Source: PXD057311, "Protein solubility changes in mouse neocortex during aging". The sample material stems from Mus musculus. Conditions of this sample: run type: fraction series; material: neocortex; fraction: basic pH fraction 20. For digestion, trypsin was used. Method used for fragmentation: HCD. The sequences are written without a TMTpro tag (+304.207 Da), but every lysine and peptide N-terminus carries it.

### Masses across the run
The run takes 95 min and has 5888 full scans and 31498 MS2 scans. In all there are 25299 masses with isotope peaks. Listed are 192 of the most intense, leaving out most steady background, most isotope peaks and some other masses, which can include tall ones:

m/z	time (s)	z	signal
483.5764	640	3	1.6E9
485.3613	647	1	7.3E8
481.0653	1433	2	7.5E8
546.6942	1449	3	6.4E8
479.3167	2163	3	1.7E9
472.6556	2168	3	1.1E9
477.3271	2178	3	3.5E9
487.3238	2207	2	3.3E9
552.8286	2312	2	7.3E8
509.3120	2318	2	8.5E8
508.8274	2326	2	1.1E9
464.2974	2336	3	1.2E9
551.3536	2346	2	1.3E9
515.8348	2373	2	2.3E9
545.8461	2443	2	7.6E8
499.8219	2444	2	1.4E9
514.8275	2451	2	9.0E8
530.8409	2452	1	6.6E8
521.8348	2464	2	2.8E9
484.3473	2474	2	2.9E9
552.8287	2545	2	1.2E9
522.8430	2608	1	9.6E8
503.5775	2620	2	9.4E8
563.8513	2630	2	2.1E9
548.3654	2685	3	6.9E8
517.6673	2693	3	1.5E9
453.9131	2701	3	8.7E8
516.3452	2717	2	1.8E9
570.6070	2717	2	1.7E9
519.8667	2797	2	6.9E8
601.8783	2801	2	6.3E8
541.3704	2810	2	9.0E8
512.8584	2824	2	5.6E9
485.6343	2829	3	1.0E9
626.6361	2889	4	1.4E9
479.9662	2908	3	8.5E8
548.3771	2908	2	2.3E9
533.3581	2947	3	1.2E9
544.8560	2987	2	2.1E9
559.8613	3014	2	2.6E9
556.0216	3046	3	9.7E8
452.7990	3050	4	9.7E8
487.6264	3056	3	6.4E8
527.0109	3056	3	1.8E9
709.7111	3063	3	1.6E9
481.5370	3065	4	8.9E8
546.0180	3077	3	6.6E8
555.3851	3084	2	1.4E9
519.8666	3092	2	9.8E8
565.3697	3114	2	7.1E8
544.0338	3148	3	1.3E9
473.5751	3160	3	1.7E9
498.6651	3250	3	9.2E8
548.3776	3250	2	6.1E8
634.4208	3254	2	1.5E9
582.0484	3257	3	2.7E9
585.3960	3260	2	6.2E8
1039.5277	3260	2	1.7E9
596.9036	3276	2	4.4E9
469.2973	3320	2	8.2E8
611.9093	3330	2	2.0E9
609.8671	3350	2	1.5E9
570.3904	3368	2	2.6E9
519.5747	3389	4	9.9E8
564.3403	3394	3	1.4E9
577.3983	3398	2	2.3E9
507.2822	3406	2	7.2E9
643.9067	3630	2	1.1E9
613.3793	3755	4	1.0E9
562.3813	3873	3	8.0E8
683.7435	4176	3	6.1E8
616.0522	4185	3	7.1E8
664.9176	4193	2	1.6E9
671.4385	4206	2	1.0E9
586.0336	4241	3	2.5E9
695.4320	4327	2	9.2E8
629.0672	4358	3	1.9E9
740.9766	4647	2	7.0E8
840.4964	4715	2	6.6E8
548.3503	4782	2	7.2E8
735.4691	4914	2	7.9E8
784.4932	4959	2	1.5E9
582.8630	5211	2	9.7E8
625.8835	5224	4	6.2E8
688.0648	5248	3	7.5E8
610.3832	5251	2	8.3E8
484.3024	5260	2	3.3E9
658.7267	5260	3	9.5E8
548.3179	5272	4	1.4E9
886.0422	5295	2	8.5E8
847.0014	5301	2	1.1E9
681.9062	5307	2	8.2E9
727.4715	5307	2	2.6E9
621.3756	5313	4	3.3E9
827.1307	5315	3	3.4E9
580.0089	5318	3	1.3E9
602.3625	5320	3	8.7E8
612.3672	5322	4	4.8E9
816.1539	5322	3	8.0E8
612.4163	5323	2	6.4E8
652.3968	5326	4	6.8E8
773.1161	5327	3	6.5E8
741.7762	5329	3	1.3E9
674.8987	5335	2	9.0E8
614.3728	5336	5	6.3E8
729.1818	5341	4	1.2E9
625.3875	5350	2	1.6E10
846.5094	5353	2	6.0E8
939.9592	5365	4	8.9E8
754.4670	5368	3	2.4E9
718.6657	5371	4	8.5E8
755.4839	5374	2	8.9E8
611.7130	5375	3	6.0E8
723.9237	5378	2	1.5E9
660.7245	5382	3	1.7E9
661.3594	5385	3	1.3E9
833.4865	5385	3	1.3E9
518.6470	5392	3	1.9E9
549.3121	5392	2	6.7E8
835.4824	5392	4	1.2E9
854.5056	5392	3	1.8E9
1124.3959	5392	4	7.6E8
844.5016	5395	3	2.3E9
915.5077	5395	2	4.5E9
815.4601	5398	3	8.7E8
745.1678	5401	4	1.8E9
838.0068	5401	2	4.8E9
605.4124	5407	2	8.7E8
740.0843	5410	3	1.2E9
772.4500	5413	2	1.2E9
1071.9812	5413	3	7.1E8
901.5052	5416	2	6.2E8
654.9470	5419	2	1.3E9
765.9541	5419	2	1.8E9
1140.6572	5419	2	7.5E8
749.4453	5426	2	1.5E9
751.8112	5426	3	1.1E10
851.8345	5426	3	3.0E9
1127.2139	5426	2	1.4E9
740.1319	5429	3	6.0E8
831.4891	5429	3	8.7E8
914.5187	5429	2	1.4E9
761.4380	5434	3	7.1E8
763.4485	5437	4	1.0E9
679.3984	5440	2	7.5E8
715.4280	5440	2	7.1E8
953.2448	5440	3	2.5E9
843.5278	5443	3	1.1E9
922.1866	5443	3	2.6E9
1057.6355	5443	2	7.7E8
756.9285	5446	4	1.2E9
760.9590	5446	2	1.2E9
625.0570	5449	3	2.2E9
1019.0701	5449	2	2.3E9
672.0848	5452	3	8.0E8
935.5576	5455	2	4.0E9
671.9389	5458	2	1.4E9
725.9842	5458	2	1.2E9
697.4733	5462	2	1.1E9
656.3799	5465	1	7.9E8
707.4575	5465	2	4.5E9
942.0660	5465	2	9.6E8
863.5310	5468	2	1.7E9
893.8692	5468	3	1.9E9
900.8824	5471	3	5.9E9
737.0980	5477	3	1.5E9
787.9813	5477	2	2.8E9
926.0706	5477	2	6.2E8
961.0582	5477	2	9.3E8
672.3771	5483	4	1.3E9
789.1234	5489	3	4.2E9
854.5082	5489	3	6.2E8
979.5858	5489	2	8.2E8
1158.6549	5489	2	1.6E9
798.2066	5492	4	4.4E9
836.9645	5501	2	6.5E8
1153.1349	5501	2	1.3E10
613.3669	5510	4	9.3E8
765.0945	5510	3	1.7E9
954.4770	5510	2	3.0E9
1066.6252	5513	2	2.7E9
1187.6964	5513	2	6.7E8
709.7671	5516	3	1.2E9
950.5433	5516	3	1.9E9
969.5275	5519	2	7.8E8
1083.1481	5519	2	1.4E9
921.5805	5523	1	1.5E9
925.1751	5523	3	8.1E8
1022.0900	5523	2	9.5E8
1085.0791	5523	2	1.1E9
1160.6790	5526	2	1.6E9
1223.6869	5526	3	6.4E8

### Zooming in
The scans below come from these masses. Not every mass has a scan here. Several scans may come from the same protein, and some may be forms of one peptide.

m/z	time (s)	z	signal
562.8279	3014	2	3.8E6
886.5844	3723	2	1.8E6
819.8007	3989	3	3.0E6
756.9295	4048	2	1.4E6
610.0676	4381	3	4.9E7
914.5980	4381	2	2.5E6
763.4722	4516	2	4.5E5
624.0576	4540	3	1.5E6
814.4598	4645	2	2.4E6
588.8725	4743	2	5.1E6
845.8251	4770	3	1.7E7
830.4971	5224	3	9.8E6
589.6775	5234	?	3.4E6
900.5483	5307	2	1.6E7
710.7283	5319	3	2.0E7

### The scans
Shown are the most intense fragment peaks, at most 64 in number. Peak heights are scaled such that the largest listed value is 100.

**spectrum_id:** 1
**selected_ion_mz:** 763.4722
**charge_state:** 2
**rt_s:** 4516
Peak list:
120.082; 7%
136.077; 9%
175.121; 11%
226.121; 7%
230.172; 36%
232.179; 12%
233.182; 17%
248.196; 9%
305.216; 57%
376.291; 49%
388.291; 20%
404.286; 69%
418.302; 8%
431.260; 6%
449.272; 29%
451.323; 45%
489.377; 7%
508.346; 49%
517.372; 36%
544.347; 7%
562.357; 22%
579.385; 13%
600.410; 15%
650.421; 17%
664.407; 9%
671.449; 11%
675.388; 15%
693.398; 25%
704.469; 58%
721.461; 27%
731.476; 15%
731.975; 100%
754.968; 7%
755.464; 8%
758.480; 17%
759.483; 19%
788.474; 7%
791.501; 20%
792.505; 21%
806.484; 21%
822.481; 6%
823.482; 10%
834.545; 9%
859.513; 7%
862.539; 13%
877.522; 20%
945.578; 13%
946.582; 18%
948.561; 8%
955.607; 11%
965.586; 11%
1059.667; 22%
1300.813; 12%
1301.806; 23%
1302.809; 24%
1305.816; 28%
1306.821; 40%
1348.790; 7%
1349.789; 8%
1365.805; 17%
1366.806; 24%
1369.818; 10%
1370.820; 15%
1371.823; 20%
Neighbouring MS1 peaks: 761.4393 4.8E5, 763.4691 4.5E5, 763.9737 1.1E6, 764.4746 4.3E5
Rank 1: VLM[+15.9949]ASPVGK - near certain, 99%
Protein: Importin-4 (Ipo4, Q8VI75)
Interpreted peaks:
* 451.323 = y1+
* 508.346 = y2+
* 704.469 = y4+
* 791.501 = y5+
* 862.539 = y6+
* 404.286 = b1+
* 517.372 = b2+
* 664.407 = b3+
* 822.481 = b5+
* 945.578 = y7-CH4SO+
* 600.410 = b3-CH4SO+
* 671.449 = b4-CH4SO+
* 758.480 = b5-CH4SO+
* 376.291 = a1+
* 489.377 = a2+
* 731.476 = p-CH4SO++
* 305.216 = intact tag

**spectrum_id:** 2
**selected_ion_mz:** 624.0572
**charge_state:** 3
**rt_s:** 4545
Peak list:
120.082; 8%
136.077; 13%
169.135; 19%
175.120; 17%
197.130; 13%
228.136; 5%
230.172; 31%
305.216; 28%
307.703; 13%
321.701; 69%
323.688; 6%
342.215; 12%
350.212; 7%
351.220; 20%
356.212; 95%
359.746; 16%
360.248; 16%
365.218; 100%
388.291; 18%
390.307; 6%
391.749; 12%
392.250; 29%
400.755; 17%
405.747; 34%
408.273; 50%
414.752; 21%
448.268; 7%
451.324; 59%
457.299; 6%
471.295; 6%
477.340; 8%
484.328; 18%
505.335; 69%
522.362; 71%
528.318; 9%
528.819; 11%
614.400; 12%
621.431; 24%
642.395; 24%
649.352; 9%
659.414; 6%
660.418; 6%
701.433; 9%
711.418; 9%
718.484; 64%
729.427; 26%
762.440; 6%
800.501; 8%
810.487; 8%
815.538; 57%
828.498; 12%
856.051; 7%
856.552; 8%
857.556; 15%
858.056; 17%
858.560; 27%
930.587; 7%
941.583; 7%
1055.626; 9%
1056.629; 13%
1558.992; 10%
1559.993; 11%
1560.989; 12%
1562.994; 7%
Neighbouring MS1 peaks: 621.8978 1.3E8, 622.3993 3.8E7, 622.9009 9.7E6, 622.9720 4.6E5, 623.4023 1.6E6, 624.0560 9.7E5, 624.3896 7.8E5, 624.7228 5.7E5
Rank 1: SLHSVINPPVAK - near certain, 99%
Protein: Ribosome-releasing factor 2, mitochondrial (Gfm2, Q8R2Q4)
Interpreted peaks:
* 451.324 = y1+
* 522.362 = y2+
* 621.431 = y3+
* 718.484 = y4+
* 359.746 = y4++
* 815.538 = y5+
* 408.273 = y5++
* 392.250 = b1+
* 505.335 = b2+
* 642.395 = b3+
* 321.701 = b3++
* 729.427 = b4+
* 365.218 = b4++
* 828.498 = b5+
* 414.752 = b5++
* 941.583 = b6+
* 471.295 = b6++
* 1055.626 = b7+
* 528.318 = b7++
* 711.418 = b4-H2O+
* 356.212 = b4-H2O++
* 810.487 = b5-H2O+
* 405.747 = b5-H2O++
* 477.340 = a2+
* 614.400 = a3+
* 701.433 = a4+
* 800.501 = a5+
* 169.135 = PV-CO internal
* 197.130 = PV internal
* 228.136 = IN internal
* 305.216 = intact tag
* 528.819 = b7++ iso1

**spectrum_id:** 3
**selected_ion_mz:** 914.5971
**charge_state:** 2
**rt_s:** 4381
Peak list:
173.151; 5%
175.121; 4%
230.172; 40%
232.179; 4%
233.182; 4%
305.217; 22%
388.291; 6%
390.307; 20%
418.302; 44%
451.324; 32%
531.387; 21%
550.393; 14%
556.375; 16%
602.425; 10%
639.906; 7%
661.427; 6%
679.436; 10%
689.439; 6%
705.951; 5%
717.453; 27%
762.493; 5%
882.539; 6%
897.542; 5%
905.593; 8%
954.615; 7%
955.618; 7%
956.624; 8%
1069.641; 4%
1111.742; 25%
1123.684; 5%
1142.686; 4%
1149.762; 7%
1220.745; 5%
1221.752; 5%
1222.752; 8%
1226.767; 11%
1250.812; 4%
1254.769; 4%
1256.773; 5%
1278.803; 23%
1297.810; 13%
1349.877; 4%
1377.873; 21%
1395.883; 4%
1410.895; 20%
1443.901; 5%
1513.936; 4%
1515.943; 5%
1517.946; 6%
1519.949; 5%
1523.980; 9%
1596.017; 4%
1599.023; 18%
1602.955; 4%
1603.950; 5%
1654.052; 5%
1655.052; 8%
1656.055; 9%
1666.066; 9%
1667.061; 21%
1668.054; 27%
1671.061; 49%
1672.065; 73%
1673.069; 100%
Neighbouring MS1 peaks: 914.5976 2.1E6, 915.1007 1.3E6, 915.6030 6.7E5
Rank 1: ILADKEVK - near certain, 99%
Protein: Brefeldin A-inhibited guanine nucleotide-exchange protein 1 (Arfgef1, G3X9K3) (or a close relative)
Interpreted peaks:
* 451.324 = y1+
* 550.393 = y2+
* 679.436 = y3+
* 1111.742 = y4+
* 556.375 = y4++
* 1226.767 = y5+
* 1297.810 = y6+
* 1410.895 = y7+
* 705.951 = y7++
* 418.302 = b1+
* 531.387 = b2+
* 602.425 = b3+
* 717.453 = b4+
* 1149.762 = b5+
* 1278.803 = b6+
* 639.906 = b6++
* 1377.873 = b7+
* 689.439 = b7++
* 661.427 = y3-H2O+
* 390.307 = a1+
* 1250.812 = a6+
* 1349.877 = a7+
* 905.593 = p-H2O++
* 305.217 = intact tag

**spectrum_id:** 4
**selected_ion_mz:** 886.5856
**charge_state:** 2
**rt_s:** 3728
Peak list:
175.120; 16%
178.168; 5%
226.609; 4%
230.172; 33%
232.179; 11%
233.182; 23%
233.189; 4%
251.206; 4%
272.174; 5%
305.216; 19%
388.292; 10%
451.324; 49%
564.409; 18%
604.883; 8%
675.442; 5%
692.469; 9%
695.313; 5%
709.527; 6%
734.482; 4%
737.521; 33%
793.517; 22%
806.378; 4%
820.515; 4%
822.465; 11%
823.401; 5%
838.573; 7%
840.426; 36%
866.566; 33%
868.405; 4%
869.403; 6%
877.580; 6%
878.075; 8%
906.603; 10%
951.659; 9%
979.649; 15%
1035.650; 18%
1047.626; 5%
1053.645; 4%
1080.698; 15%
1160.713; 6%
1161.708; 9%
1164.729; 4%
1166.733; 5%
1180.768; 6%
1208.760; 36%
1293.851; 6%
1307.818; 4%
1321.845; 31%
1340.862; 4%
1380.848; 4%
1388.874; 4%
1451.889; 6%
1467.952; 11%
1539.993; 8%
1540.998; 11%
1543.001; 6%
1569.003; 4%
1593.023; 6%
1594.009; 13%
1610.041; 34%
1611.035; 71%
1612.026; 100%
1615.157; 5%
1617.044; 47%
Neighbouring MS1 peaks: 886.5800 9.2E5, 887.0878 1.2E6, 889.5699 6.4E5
Rank 1: KELTQIK - near certain, 99%
Protein: RNA-binding Raly-like protein (Ralyl, Q8BTF8) (or a close relative)
Interpreted peaks:
* 451.324 = y1+
* 564.409 = y2+
* 692.469 = y3+
* 793.517 = y4+
* 906.603 = y5+
* 1035.650 = y6+
* 737.521 = b1+
* 866.566 = b2+
* 979.649 = b3+
* 1080.698 = b4+
* 1208.760 = b5+
* 604.883 = b5++
* 1321.845 = b6+
* 675.442 = y3-NH3+
* 709.527 = a1+
* 838.573 = a2+
* 951.659 = a3+
* 1180.768 = a5+
* 1293.851 = a6+
* 877.580 = p-H2O++
* 878.075 = p-NH3++
* 305.216 = intact tag

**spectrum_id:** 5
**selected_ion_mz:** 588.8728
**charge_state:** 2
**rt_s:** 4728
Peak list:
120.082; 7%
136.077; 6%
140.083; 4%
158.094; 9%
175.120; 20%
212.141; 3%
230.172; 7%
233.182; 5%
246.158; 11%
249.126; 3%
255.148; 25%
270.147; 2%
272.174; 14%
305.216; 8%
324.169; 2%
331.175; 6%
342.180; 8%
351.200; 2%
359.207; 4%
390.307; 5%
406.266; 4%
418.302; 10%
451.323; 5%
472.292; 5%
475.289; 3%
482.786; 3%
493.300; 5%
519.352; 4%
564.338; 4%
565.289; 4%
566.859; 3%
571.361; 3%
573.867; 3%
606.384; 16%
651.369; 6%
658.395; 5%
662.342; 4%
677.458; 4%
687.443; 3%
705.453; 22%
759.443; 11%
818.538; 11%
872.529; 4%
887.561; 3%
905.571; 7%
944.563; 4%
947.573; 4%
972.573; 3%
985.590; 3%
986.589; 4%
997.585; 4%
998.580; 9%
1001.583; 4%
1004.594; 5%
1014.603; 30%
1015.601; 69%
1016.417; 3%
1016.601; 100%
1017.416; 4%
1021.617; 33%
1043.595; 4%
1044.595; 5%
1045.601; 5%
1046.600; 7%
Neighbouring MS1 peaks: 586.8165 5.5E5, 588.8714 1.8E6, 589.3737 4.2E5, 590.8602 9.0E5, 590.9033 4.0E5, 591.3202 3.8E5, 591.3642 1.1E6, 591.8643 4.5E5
Rank 1: LTSVLSPR - near certain, 99%
Protein: Rho guanine nucleotide exchange factor 17 (Arhgef17, Q80U35)
Interpreted peaks:
* 175.120 = y1+
* 272.174 = y2+
* 359.207 = y3+
* 472.292 = y4+
* 571.361 = y5+
* 658.395 = y6+
* 759.443 = y7+
* 418.302 = b1+
* 519.352 = b2+
* 606.384 = b3+
* 705.453 = b4+
* 818.538 = b5+
* 905.571 = b6+
* 158.094 = y1-NH3+
* 255.148 = y2-NH3+
* 342.180 = y3-NH3+
* 687.443 = b4-H2O+
* 887.561 = b6-H2O+
* 390.307 = a1+
* 677.458 = a4+
* 305.216 = intact tag

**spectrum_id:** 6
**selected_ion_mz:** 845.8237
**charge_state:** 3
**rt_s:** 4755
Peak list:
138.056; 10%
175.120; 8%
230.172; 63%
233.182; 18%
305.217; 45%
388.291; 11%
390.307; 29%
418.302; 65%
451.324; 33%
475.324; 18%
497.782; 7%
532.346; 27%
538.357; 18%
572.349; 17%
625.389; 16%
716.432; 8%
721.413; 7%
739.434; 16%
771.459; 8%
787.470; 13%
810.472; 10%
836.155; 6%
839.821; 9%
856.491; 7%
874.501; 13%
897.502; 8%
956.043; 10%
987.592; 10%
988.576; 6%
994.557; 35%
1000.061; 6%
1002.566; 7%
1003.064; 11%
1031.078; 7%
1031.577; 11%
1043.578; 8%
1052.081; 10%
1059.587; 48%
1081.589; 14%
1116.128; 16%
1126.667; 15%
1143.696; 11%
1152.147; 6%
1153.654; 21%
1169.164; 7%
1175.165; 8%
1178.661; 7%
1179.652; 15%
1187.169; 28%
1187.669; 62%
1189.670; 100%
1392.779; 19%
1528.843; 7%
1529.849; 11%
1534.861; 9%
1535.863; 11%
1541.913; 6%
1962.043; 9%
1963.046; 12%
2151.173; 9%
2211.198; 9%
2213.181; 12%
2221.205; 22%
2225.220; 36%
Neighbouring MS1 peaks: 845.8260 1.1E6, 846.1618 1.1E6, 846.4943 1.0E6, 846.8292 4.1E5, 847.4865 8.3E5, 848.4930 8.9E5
Rank 1: LGGPSASLRPLTSPSANSSK - near certain, 99%
Protein: Tether containing UBX domain for GLUT4 (Aspscr1, Q8VBT9)
Interpreted peaks:
* 451.324 = y1+
* 538.357 = y2+
* 625.389 = y3+
* 739.434 = y4+
* 810.472 = y5+
* 897.502 = y6+
* 994.557 = y7+
* 497.782 = y7++
* 1081.589 = y8+
* 1392.779 = y11+
* 1002.566 = y17++
* 1031.078 = y18++
* 1059.587 = y19++
* 418.302 = b1+
* 475.324 = b2+
* 532.346 = b3+
* 716.432 = b5+
* 787.470 = b6+
* 874.501 = b7+
* 987.592 = b8+
* 1143.696 = b9+
* 572.349 = b9++
* 1541.913 = b13+
* 771.459 = b13++
* 956.043 = b17++
* 856.491 = b7-H2O+
* 1126.667 = b9-NH3+
* 390.307 = a1+
* 839.821 = p-H2O+++
* 305.217 = intact tag
* 1003.064 = y17++ iso1
* 1031.577 = y18++ iso1

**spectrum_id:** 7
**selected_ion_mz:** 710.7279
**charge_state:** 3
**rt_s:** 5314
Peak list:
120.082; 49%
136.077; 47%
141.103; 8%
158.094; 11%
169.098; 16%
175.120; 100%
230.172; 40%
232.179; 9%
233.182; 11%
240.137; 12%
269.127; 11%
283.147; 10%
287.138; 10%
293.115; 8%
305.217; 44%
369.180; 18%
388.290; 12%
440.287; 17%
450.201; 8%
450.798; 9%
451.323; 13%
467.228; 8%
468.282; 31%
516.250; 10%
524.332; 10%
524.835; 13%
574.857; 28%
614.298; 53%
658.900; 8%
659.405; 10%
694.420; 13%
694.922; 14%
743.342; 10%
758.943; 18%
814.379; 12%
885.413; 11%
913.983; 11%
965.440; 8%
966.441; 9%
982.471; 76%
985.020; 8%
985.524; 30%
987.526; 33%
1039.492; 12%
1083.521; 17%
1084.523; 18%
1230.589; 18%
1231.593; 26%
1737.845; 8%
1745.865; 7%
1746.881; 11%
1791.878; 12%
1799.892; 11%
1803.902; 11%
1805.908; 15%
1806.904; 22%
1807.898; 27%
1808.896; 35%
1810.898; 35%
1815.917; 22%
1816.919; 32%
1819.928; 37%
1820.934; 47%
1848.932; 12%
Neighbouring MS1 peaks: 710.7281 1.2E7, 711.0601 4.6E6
Rank 1: YKFTPAAEFYER - near certain, 99%
Protein: Sodium-dependent noradrenaline transporter (Slc6a2, O55192)
Interpreted peaks:
* 175.120 = y1+
* 467.228 = y3+
* 614.298 = y4+
* 743.342 = y5+
* 814.379 = y6+
* 885.413 = y7+
* 982.471 = y8+
* 1083.521 = y9+
* 1230.589 = y10+
* 468.282 = b1+
* 450.798 = b2++
* 524.332 = b3++
* 574.857 = b4++
* 658.900 = b6++
* 694.420 = b7++
* 758.943 = b8++
* 158.094 = y1-NH3+
* 287.138 = y2-NH3+
* 450.201 = y3-NH3+
* 965.440 = y8-NH3+
* 440.287 = a1+
* 141.103 = PA-CO internal
* 169.098 = PA internal
* 240.137 = PAA internal
* 293.115 = YE internal
* 369.180 = PAAE internal
* 516.250 = PAAEF internal
* 120.082 = Imm-F
* 136.077 = Imm-Y
* 305.217 = intact tag
* 524.835 = b3++ iso1
* 659.405 = b6++ iso1
* 694.922 = b7++ iso1
* 966.441 = y8-NH3+ iso1
* 1084.523 = y9+ iso1
* 1231.593 = y10+ iso1

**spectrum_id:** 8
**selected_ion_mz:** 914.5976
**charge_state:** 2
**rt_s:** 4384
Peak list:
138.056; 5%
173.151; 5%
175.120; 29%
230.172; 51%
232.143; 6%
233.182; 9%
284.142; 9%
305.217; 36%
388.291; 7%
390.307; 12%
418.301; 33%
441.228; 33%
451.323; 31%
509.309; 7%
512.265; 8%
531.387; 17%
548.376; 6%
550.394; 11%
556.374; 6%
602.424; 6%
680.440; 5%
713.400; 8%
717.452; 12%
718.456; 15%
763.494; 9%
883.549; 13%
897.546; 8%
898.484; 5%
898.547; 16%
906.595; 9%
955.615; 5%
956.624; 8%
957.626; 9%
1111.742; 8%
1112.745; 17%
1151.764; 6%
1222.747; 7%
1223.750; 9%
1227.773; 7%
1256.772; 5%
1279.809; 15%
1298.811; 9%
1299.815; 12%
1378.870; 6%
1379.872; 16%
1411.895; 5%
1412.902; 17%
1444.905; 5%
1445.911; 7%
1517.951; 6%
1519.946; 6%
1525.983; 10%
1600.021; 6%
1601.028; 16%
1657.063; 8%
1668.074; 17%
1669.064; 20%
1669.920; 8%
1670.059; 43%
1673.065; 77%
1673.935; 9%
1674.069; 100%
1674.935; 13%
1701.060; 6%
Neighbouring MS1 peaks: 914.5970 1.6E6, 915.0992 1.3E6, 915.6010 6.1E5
The same precursor as scan 3 and at about the same time. Recurring here: that scan's b1+, b2+, b3+, b4+, y1+, y2+, y4+ and y4++.
Rank 1: ILADKEVK - near certain, 98%
Protein: Brefeldin A-inhibited guanine nucleotide-exchange protein 1 (Arfgef1, G3X9K3) (or a close relative)
Interpreted peaks:
* 451.323 = y1+
* 550.394 = y2+
* 1111.742 = y4+
* 556.374 = y4++
* 418.301 = b1+
* 531.387 = b2+
* 602.424 = b3+
* 717.452 = b4+
* 680.440 = b7-H2O++
* 390.307 = a1+
* 305.217 = intact tag

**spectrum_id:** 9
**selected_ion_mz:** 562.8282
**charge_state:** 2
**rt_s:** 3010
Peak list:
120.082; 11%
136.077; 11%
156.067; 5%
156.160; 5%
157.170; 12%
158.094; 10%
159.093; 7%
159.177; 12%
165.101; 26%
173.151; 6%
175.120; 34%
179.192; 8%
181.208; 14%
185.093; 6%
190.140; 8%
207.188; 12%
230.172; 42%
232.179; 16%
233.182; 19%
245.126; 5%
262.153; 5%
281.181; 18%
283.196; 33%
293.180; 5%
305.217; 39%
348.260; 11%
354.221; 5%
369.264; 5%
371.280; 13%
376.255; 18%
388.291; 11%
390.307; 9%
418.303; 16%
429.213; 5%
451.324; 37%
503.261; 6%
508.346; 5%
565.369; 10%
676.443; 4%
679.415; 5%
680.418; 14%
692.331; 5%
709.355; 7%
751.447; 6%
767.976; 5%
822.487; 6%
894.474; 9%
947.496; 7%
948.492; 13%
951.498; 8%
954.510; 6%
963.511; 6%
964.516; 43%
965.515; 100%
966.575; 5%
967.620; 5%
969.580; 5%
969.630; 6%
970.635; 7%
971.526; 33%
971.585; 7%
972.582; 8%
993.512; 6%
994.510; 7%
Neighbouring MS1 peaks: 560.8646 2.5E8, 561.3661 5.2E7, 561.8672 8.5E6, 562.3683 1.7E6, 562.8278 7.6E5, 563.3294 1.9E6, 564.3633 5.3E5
Rank 1: LFGGPSSR - very likely, 90%
Protein: Rho guanine nucleotide exchange factor 17 (Arhgef17, Q80U35)
Interpreted peaks:
* 175.120 = y1+
* 262.153 = y2+
* 503.261 = y5+
* 418.303 = b1+
* 565.369 = b2+
* 679.415 = b4+
* 158.094 = y1-NH3+
* 245.126 = y2-NH3+
* 429.213 = y4-NH3+
* 390.307 = a1+
* 120.082 = Imm-F
* 305.217 = intact tag

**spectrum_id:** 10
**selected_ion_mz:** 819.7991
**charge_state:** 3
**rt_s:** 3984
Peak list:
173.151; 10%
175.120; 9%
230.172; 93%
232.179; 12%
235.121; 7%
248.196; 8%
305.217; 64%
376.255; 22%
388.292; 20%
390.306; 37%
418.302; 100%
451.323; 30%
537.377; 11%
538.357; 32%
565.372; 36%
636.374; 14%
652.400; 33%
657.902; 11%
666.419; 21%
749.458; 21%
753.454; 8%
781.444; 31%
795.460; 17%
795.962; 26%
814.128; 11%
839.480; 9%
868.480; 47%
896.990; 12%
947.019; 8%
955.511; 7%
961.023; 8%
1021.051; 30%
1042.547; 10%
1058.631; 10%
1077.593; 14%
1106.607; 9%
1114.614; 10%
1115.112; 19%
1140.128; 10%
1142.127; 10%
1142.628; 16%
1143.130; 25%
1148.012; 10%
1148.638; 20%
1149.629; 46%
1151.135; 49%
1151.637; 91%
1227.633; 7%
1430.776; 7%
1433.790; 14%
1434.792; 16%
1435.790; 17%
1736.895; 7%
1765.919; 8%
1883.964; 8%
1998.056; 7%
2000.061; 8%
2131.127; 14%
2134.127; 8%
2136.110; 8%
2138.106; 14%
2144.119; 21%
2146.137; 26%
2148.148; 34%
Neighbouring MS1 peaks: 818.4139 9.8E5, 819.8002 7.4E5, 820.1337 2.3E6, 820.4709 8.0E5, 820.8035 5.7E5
Rank 1: LFTSDSSTTKENSK - near certain, 99%
Protein: Cell division cycle protein 27 homolog (Cdc27, A2A6Q5)
Interpreted peaks:
* 451.323 = y1+
* 538.357 = y2+
* 652.400 = y3+
* 781.444 = y4+
* 657.902 = y6++
* 795.460 = y9++
* 947.019 = y12++
* 418.302 = b1+
* 565.372 = b2+
* 666.419 = b3+
* 753.454 = b4+
* 868.480 = b5+
* 955.511 = b6+
* 1042.547 = b7+
* 390.306 = a1+
* 537.377 = a2+
* 814.128 = p-NH3+++
* 305.217 = intact tag
* 795.962 = y9++ iso1

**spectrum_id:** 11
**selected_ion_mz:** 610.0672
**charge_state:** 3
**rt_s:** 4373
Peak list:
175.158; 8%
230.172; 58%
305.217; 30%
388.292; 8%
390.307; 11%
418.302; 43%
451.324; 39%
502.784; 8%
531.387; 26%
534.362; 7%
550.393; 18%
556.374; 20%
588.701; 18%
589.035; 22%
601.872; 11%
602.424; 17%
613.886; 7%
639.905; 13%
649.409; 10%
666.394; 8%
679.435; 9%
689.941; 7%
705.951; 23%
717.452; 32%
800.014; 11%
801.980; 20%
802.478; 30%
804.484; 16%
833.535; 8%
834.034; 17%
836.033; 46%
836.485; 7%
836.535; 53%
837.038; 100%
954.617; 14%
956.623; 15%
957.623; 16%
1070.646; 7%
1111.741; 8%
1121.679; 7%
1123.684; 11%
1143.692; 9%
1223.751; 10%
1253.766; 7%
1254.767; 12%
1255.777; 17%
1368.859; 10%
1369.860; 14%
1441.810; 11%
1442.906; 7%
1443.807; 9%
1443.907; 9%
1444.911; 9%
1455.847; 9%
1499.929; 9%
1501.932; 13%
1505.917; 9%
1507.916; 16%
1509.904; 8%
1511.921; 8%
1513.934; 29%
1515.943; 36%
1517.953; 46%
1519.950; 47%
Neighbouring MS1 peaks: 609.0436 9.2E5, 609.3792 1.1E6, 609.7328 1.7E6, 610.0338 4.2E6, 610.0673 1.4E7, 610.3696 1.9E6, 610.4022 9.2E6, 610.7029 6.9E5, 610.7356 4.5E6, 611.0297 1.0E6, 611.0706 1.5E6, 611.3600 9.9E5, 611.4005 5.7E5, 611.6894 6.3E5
The same neutral mass as scan 3, in a different charge state and at about the same time. Recurring here: scan 3's b4+, b6++, y1+, y2+, y3+, y4+, y4++ and y7++.
Rank 1: ILADKEVK - near certain, 99%
Protein: Brefeldin A-inhibited guanine nucleotide-exchange protein 1 (Arfgef1, G3X9K3) (or a close relative)
Interpreted peaks:
* 451.324 = y1+
* 550.393 = y2+
* 679.435 = y3+
* 1111.741 = y4+
* 556.374 = y4++
* 613.886 = y5++
* 649.409 = y6++
* 705.951 = y7++
* 418.302 = b1+
* 531.387 = b2+
* 602.424 = b3+
* 717.452 = b4+
* 639.905 = b6++
* 390.307 = a1+
* 305.217 = intact tag

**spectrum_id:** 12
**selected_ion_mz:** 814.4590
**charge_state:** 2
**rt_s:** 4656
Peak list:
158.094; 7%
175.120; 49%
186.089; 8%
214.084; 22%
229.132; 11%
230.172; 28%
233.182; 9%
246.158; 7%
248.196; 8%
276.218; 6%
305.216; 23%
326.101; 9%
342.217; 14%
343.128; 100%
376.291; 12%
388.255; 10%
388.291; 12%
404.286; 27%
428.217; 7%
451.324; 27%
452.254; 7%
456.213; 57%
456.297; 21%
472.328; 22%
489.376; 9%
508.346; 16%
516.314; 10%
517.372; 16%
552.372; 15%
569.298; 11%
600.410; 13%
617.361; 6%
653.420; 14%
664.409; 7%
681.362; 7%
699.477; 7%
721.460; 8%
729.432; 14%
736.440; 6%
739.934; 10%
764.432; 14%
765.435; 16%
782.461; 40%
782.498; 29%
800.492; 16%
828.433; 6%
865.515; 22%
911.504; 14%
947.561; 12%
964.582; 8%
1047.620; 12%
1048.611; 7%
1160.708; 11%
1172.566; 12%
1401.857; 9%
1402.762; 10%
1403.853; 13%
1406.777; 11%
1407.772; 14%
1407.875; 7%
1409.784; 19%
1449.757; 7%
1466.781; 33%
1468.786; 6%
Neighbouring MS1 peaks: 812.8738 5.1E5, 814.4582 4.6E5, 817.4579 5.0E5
Rank 1: M[+15.9949]QTFFTTK - very likely, 90%
Protein: Sodium/potassium/calcium exchanger 4 (Slc24a4, Q8CGQ8)
Interpreted peaks:
* 451.324 = y1+
* 552.372 = y2+
* 653.420 = y3+
* 800.492 = y4+
* 947.561 = y5+
* 1048.611 = y6+
* 452.254 = b1+
* 681.362 = b3+
* 828.433 = b4+
* 516.314 = b2-CH4SO+
* 617.361 = b3-CH4SO+
* 764.432 = b4-CH4SO+
* 911.504 = b5-CH4SO+
* 782.461 = p-CH4SO++
* 305.216 = intact tag
Apparently also in the isolation window: VIM[+15.9949]VGSGGVGK, 2+, precursor 814.50. Ions: y2+ 508.346, b2+ 517.372, b3+ 664.409, y5+ 721.460, y7+ 865.515, y8+ 964.582

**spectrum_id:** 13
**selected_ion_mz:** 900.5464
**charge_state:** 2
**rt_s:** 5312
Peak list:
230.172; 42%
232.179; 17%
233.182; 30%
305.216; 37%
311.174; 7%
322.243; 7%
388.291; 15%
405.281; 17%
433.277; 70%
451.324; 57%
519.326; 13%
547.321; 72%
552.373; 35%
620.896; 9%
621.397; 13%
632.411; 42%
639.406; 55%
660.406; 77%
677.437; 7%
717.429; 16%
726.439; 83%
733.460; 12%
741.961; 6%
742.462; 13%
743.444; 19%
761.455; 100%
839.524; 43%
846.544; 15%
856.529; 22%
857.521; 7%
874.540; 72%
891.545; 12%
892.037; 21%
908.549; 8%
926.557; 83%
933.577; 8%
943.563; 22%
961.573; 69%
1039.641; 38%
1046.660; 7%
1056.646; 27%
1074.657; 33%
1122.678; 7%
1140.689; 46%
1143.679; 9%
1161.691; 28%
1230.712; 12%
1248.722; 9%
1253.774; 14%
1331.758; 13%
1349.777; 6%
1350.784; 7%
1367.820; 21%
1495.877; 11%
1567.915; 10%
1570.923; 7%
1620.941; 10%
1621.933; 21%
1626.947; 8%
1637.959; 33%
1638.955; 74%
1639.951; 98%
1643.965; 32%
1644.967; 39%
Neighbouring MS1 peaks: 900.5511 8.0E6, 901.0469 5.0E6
Rank 1: QNLTLSLSSTK - near certain, 99%
Protein: Mitoguardin 1 (Miga1, Q4QQM5)
Interpreted peaks:
* 451.324 = y1+
* 552.373 = y2+
* 639.406 = y3+
* 726.439 = y4+
* 839.524 = y5+
* 926.557 = y6+
* 1039.641 = y7+
* 1140.689 = y8+
* 1253.774 = y9+
* 1367.820 = y10+
* 433.277 = b1+
* 547.321 = b2+
* 660.406 = b3+
* 761.455 = b4+
* 874.540 = b5+
* 961.573 = b6+
* 1074.657 = b7+
* 1161.691 = b8+
* 1248.722 = b9+
* 1349.777 = b10+
* 621.397 = y3-H2O+
* 908.549 = y6-H2O+
* 1122.678 = y8-H2O+
* 1350.784 = y10-NH3+
* 743.444 = b4-H2O+
* 856.529 = b5-H2O+
* 857.521 = b5-NH3+
* 943.563 = b6-H2O+
* 1056.646 = b7-H2O+
* 1143.679 = b8-H2O+
* 1230.712 = b9-H2O+
* 1331.758 = b10-H2O+
* 405.281 = a1+
* 519.326 = a2+
* 632.411 = a3+
* 733.460 = a4+
* 846.544 = a5+
* 933.577 = a6+
* 1046.660 = a7+
* 891.545 = p-H2O++
* 892.037 = p-NH3++
* 305.216 = intact tag

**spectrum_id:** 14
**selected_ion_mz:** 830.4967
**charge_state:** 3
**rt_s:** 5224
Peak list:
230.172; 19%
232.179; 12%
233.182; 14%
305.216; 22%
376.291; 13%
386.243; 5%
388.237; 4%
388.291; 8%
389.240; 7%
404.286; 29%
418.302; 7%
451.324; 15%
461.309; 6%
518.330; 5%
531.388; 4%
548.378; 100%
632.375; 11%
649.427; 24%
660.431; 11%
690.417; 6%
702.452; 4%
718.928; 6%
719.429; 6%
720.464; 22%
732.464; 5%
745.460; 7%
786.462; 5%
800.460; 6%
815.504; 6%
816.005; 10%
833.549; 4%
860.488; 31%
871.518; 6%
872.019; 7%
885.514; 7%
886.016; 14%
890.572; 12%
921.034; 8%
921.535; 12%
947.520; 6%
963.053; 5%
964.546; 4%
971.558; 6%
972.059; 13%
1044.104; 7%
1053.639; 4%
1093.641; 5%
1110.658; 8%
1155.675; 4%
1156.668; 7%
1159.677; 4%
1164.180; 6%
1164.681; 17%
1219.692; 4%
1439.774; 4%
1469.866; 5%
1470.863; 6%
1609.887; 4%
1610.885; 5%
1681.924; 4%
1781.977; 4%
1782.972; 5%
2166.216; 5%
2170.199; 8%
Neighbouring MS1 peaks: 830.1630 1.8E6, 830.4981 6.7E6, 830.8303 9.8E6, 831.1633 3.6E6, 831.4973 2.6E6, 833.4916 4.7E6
Rank 1: VGGNLDSKGYGIATPK - near certain, 99%
Protein: Glutamate receptor 2 (Gria2, P23819) (or a close relative)
Interpreted peaks:
* 451.324 = y1+
* 548.378 = y2+
* 649.427 = y3+
* 720.464 = y4+
* 833.549 = y5+
* 890.572 = y6+
* 1053.639 = y7+
* 1110.658 = y8+
* 815.504 = y10++
* 404.286 = b1+
* 461.309 = b2+
* 518.330 = b3+
* 632.375 = b4+
* 745.460 = b5+
* 860.488 = b6+
* 947.520 = b7+
* 690.417 = b8++
* 718.928 = b9++
* 800.460 = b10++
* 885.514 = b12++
* 921.034 = b13++
* 971.558 = b14++
* 702.452 = y4-H2O+
* 1093.641 = y8-NH3+
* 376.291 = a1+
* 305.216 = intact tag
* 719.429 = b9++ iso1
* 816.005 = y10++ iso1
* 886.016 = b12++ iso1
* 921.535 = b13++ iso1
* 972.059 = b14++ iso1

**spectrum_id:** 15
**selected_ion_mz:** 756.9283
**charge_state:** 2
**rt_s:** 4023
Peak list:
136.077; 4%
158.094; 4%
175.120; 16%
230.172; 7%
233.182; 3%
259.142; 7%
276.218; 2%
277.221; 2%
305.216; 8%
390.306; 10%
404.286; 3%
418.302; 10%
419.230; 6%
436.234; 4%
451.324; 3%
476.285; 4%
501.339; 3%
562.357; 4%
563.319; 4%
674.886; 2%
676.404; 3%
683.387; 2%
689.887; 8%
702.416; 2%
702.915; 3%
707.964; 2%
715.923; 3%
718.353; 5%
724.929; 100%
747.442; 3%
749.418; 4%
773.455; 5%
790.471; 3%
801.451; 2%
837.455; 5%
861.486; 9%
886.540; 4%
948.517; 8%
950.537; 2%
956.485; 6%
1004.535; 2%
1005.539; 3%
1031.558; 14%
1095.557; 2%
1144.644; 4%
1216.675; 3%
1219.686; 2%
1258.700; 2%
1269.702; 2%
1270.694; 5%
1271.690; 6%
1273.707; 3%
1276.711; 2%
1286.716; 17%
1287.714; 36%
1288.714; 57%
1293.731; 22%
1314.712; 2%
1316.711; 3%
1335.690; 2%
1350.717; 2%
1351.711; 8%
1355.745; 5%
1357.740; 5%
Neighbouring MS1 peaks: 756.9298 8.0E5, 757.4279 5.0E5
Rank 1: LM[+15.9949]SNALSTVTR - near certain, 99%
Protein: Mitochondrial carrier homolog 1 (Mtch1, Q791T5)
Interpreted peaks:
* 175.120 = y1+
* 476.285 = y4+
* 563.319 = y5+
* 676.404 = y6+
* 747.442 = y7+
* 861.486 = y8+
* 948.517 = y9+
* 1095.557 = y10+
* 418.302 = b1+
* 837.455 = b5+
* 950.537 = b6+
* 158.094 = y1-NH3+
* 259.142 = y2-NH3+
* 1031.558 = y10-CH4SO+
* 501.339 = b2-CH4SO+
* 702.416 = b4-CH4SO+
* 773.455 = b5-CH4SO+
* 886.540 = b6-CH4SO+
* 1219.686 = b9-H2O+
* 390.306 = a1+
* 724.929 = p-CH4SO++
* 305.216 = intact tag

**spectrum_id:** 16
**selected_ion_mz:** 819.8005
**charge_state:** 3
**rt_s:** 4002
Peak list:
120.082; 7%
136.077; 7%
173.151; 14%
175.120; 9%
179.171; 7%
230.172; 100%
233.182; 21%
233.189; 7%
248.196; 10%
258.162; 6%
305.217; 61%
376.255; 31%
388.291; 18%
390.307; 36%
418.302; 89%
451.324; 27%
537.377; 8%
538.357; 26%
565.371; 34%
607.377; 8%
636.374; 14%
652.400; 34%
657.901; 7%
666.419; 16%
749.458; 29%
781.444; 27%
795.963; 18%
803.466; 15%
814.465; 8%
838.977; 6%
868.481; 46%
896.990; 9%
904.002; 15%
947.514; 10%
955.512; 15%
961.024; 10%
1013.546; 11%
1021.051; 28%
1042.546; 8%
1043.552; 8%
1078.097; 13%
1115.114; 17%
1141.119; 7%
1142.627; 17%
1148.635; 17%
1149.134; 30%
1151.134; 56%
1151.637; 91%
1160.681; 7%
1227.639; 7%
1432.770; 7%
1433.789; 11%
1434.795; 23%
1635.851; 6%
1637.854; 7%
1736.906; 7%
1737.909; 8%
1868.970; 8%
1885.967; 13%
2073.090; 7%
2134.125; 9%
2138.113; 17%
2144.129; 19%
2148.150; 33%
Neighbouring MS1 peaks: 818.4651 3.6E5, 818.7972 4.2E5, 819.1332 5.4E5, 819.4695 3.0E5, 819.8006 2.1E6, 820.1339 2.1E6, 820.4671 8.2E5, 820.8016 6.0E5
Same precursor as scan 10 and at about the same time. Recurring here: that scan's b5+, b6+, b7+, y1+, y2+, y3+, y4+ and y6++.
Rank 1: LFTSDSSTTKENSK - near certain, 99%
Protein: Cell division cycle protein 27 homolog (Cdc27, A2A6Q5)
Interpreted peaks:
* 451.324 = y1+
* 538.357 = y2+
* 652.400 = y3+
* 781.444 = y4+
* 607.377 = y5++
* 657.901 = y6++
* 418.302 = b1+
* 565.371 = b2+
* 666.419 = b3+
* 868.481 = b5+
* 955.512 = b6+
* 1042.546 = b7+
* 838.977 = b10++
* 390.307 = a1+
* 537.377 = a2+
* 120.082 = Imm-F
* 305.217 = intact tag
* 1043.552 = b7+ iso1

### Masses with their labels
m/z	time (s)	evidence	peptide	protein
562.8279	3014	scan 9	LFGGPSSR	Arhgef17
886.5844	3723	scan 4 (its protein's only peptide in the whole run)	KELTQIK	Ralyl (or a close relative) (rests on one peptide)
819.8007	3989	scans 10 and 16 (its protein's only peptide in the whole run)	LFTSDSSTTKENSK	Cdc27 (rests on one peptide)
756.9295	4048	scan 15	LM[+15.9949]SNALSTVTR	Mtch1
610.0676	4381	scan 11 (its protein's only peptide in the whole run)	ILADKEVK	Arfgef1 (or a close relative) (rests on one peptide)
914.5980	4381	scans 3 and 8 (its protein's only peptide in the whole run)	ILADKEVK	Arfgef1 (or a close relative) (rests on one peptide)
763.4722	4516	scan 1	VLM[+15.9949]ASPVGK	Ipo4
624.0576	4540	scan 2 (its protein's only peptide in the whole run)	SLHSVINPPVAK	Gfm2 (rests on one peptide)
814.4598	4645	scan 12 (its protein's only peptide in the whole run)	M[+15.9949]QTFFTTK	Slc24a4 (rests on one peptide)
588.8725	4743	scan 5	LTSVLSPR	Arhgef17
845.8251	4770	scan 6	LGGPSASLRPLTSPSANSSK	Aspscr1
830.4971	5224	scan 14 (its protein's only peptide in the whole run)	VGGNLDSKGYGIATPK	Gria2 (or a close relative) (rests on one peptide)
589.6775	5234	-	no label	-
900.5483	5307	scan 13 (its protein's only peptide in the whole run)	QNLTLSLSSTK	Miga1 (rests on one peptide)
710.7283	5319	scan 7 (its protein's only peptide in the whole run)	YKFTPAAEFYER	Slc6a2 (rests on one peptide)

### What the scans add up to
- Scans 5 and 9: 2 peptides of Rho guanine nucleotide exchange factor 17 (Arhgef17, Q80U35). These scans cover residues 132-139 and 901-908 of its 2057 residues.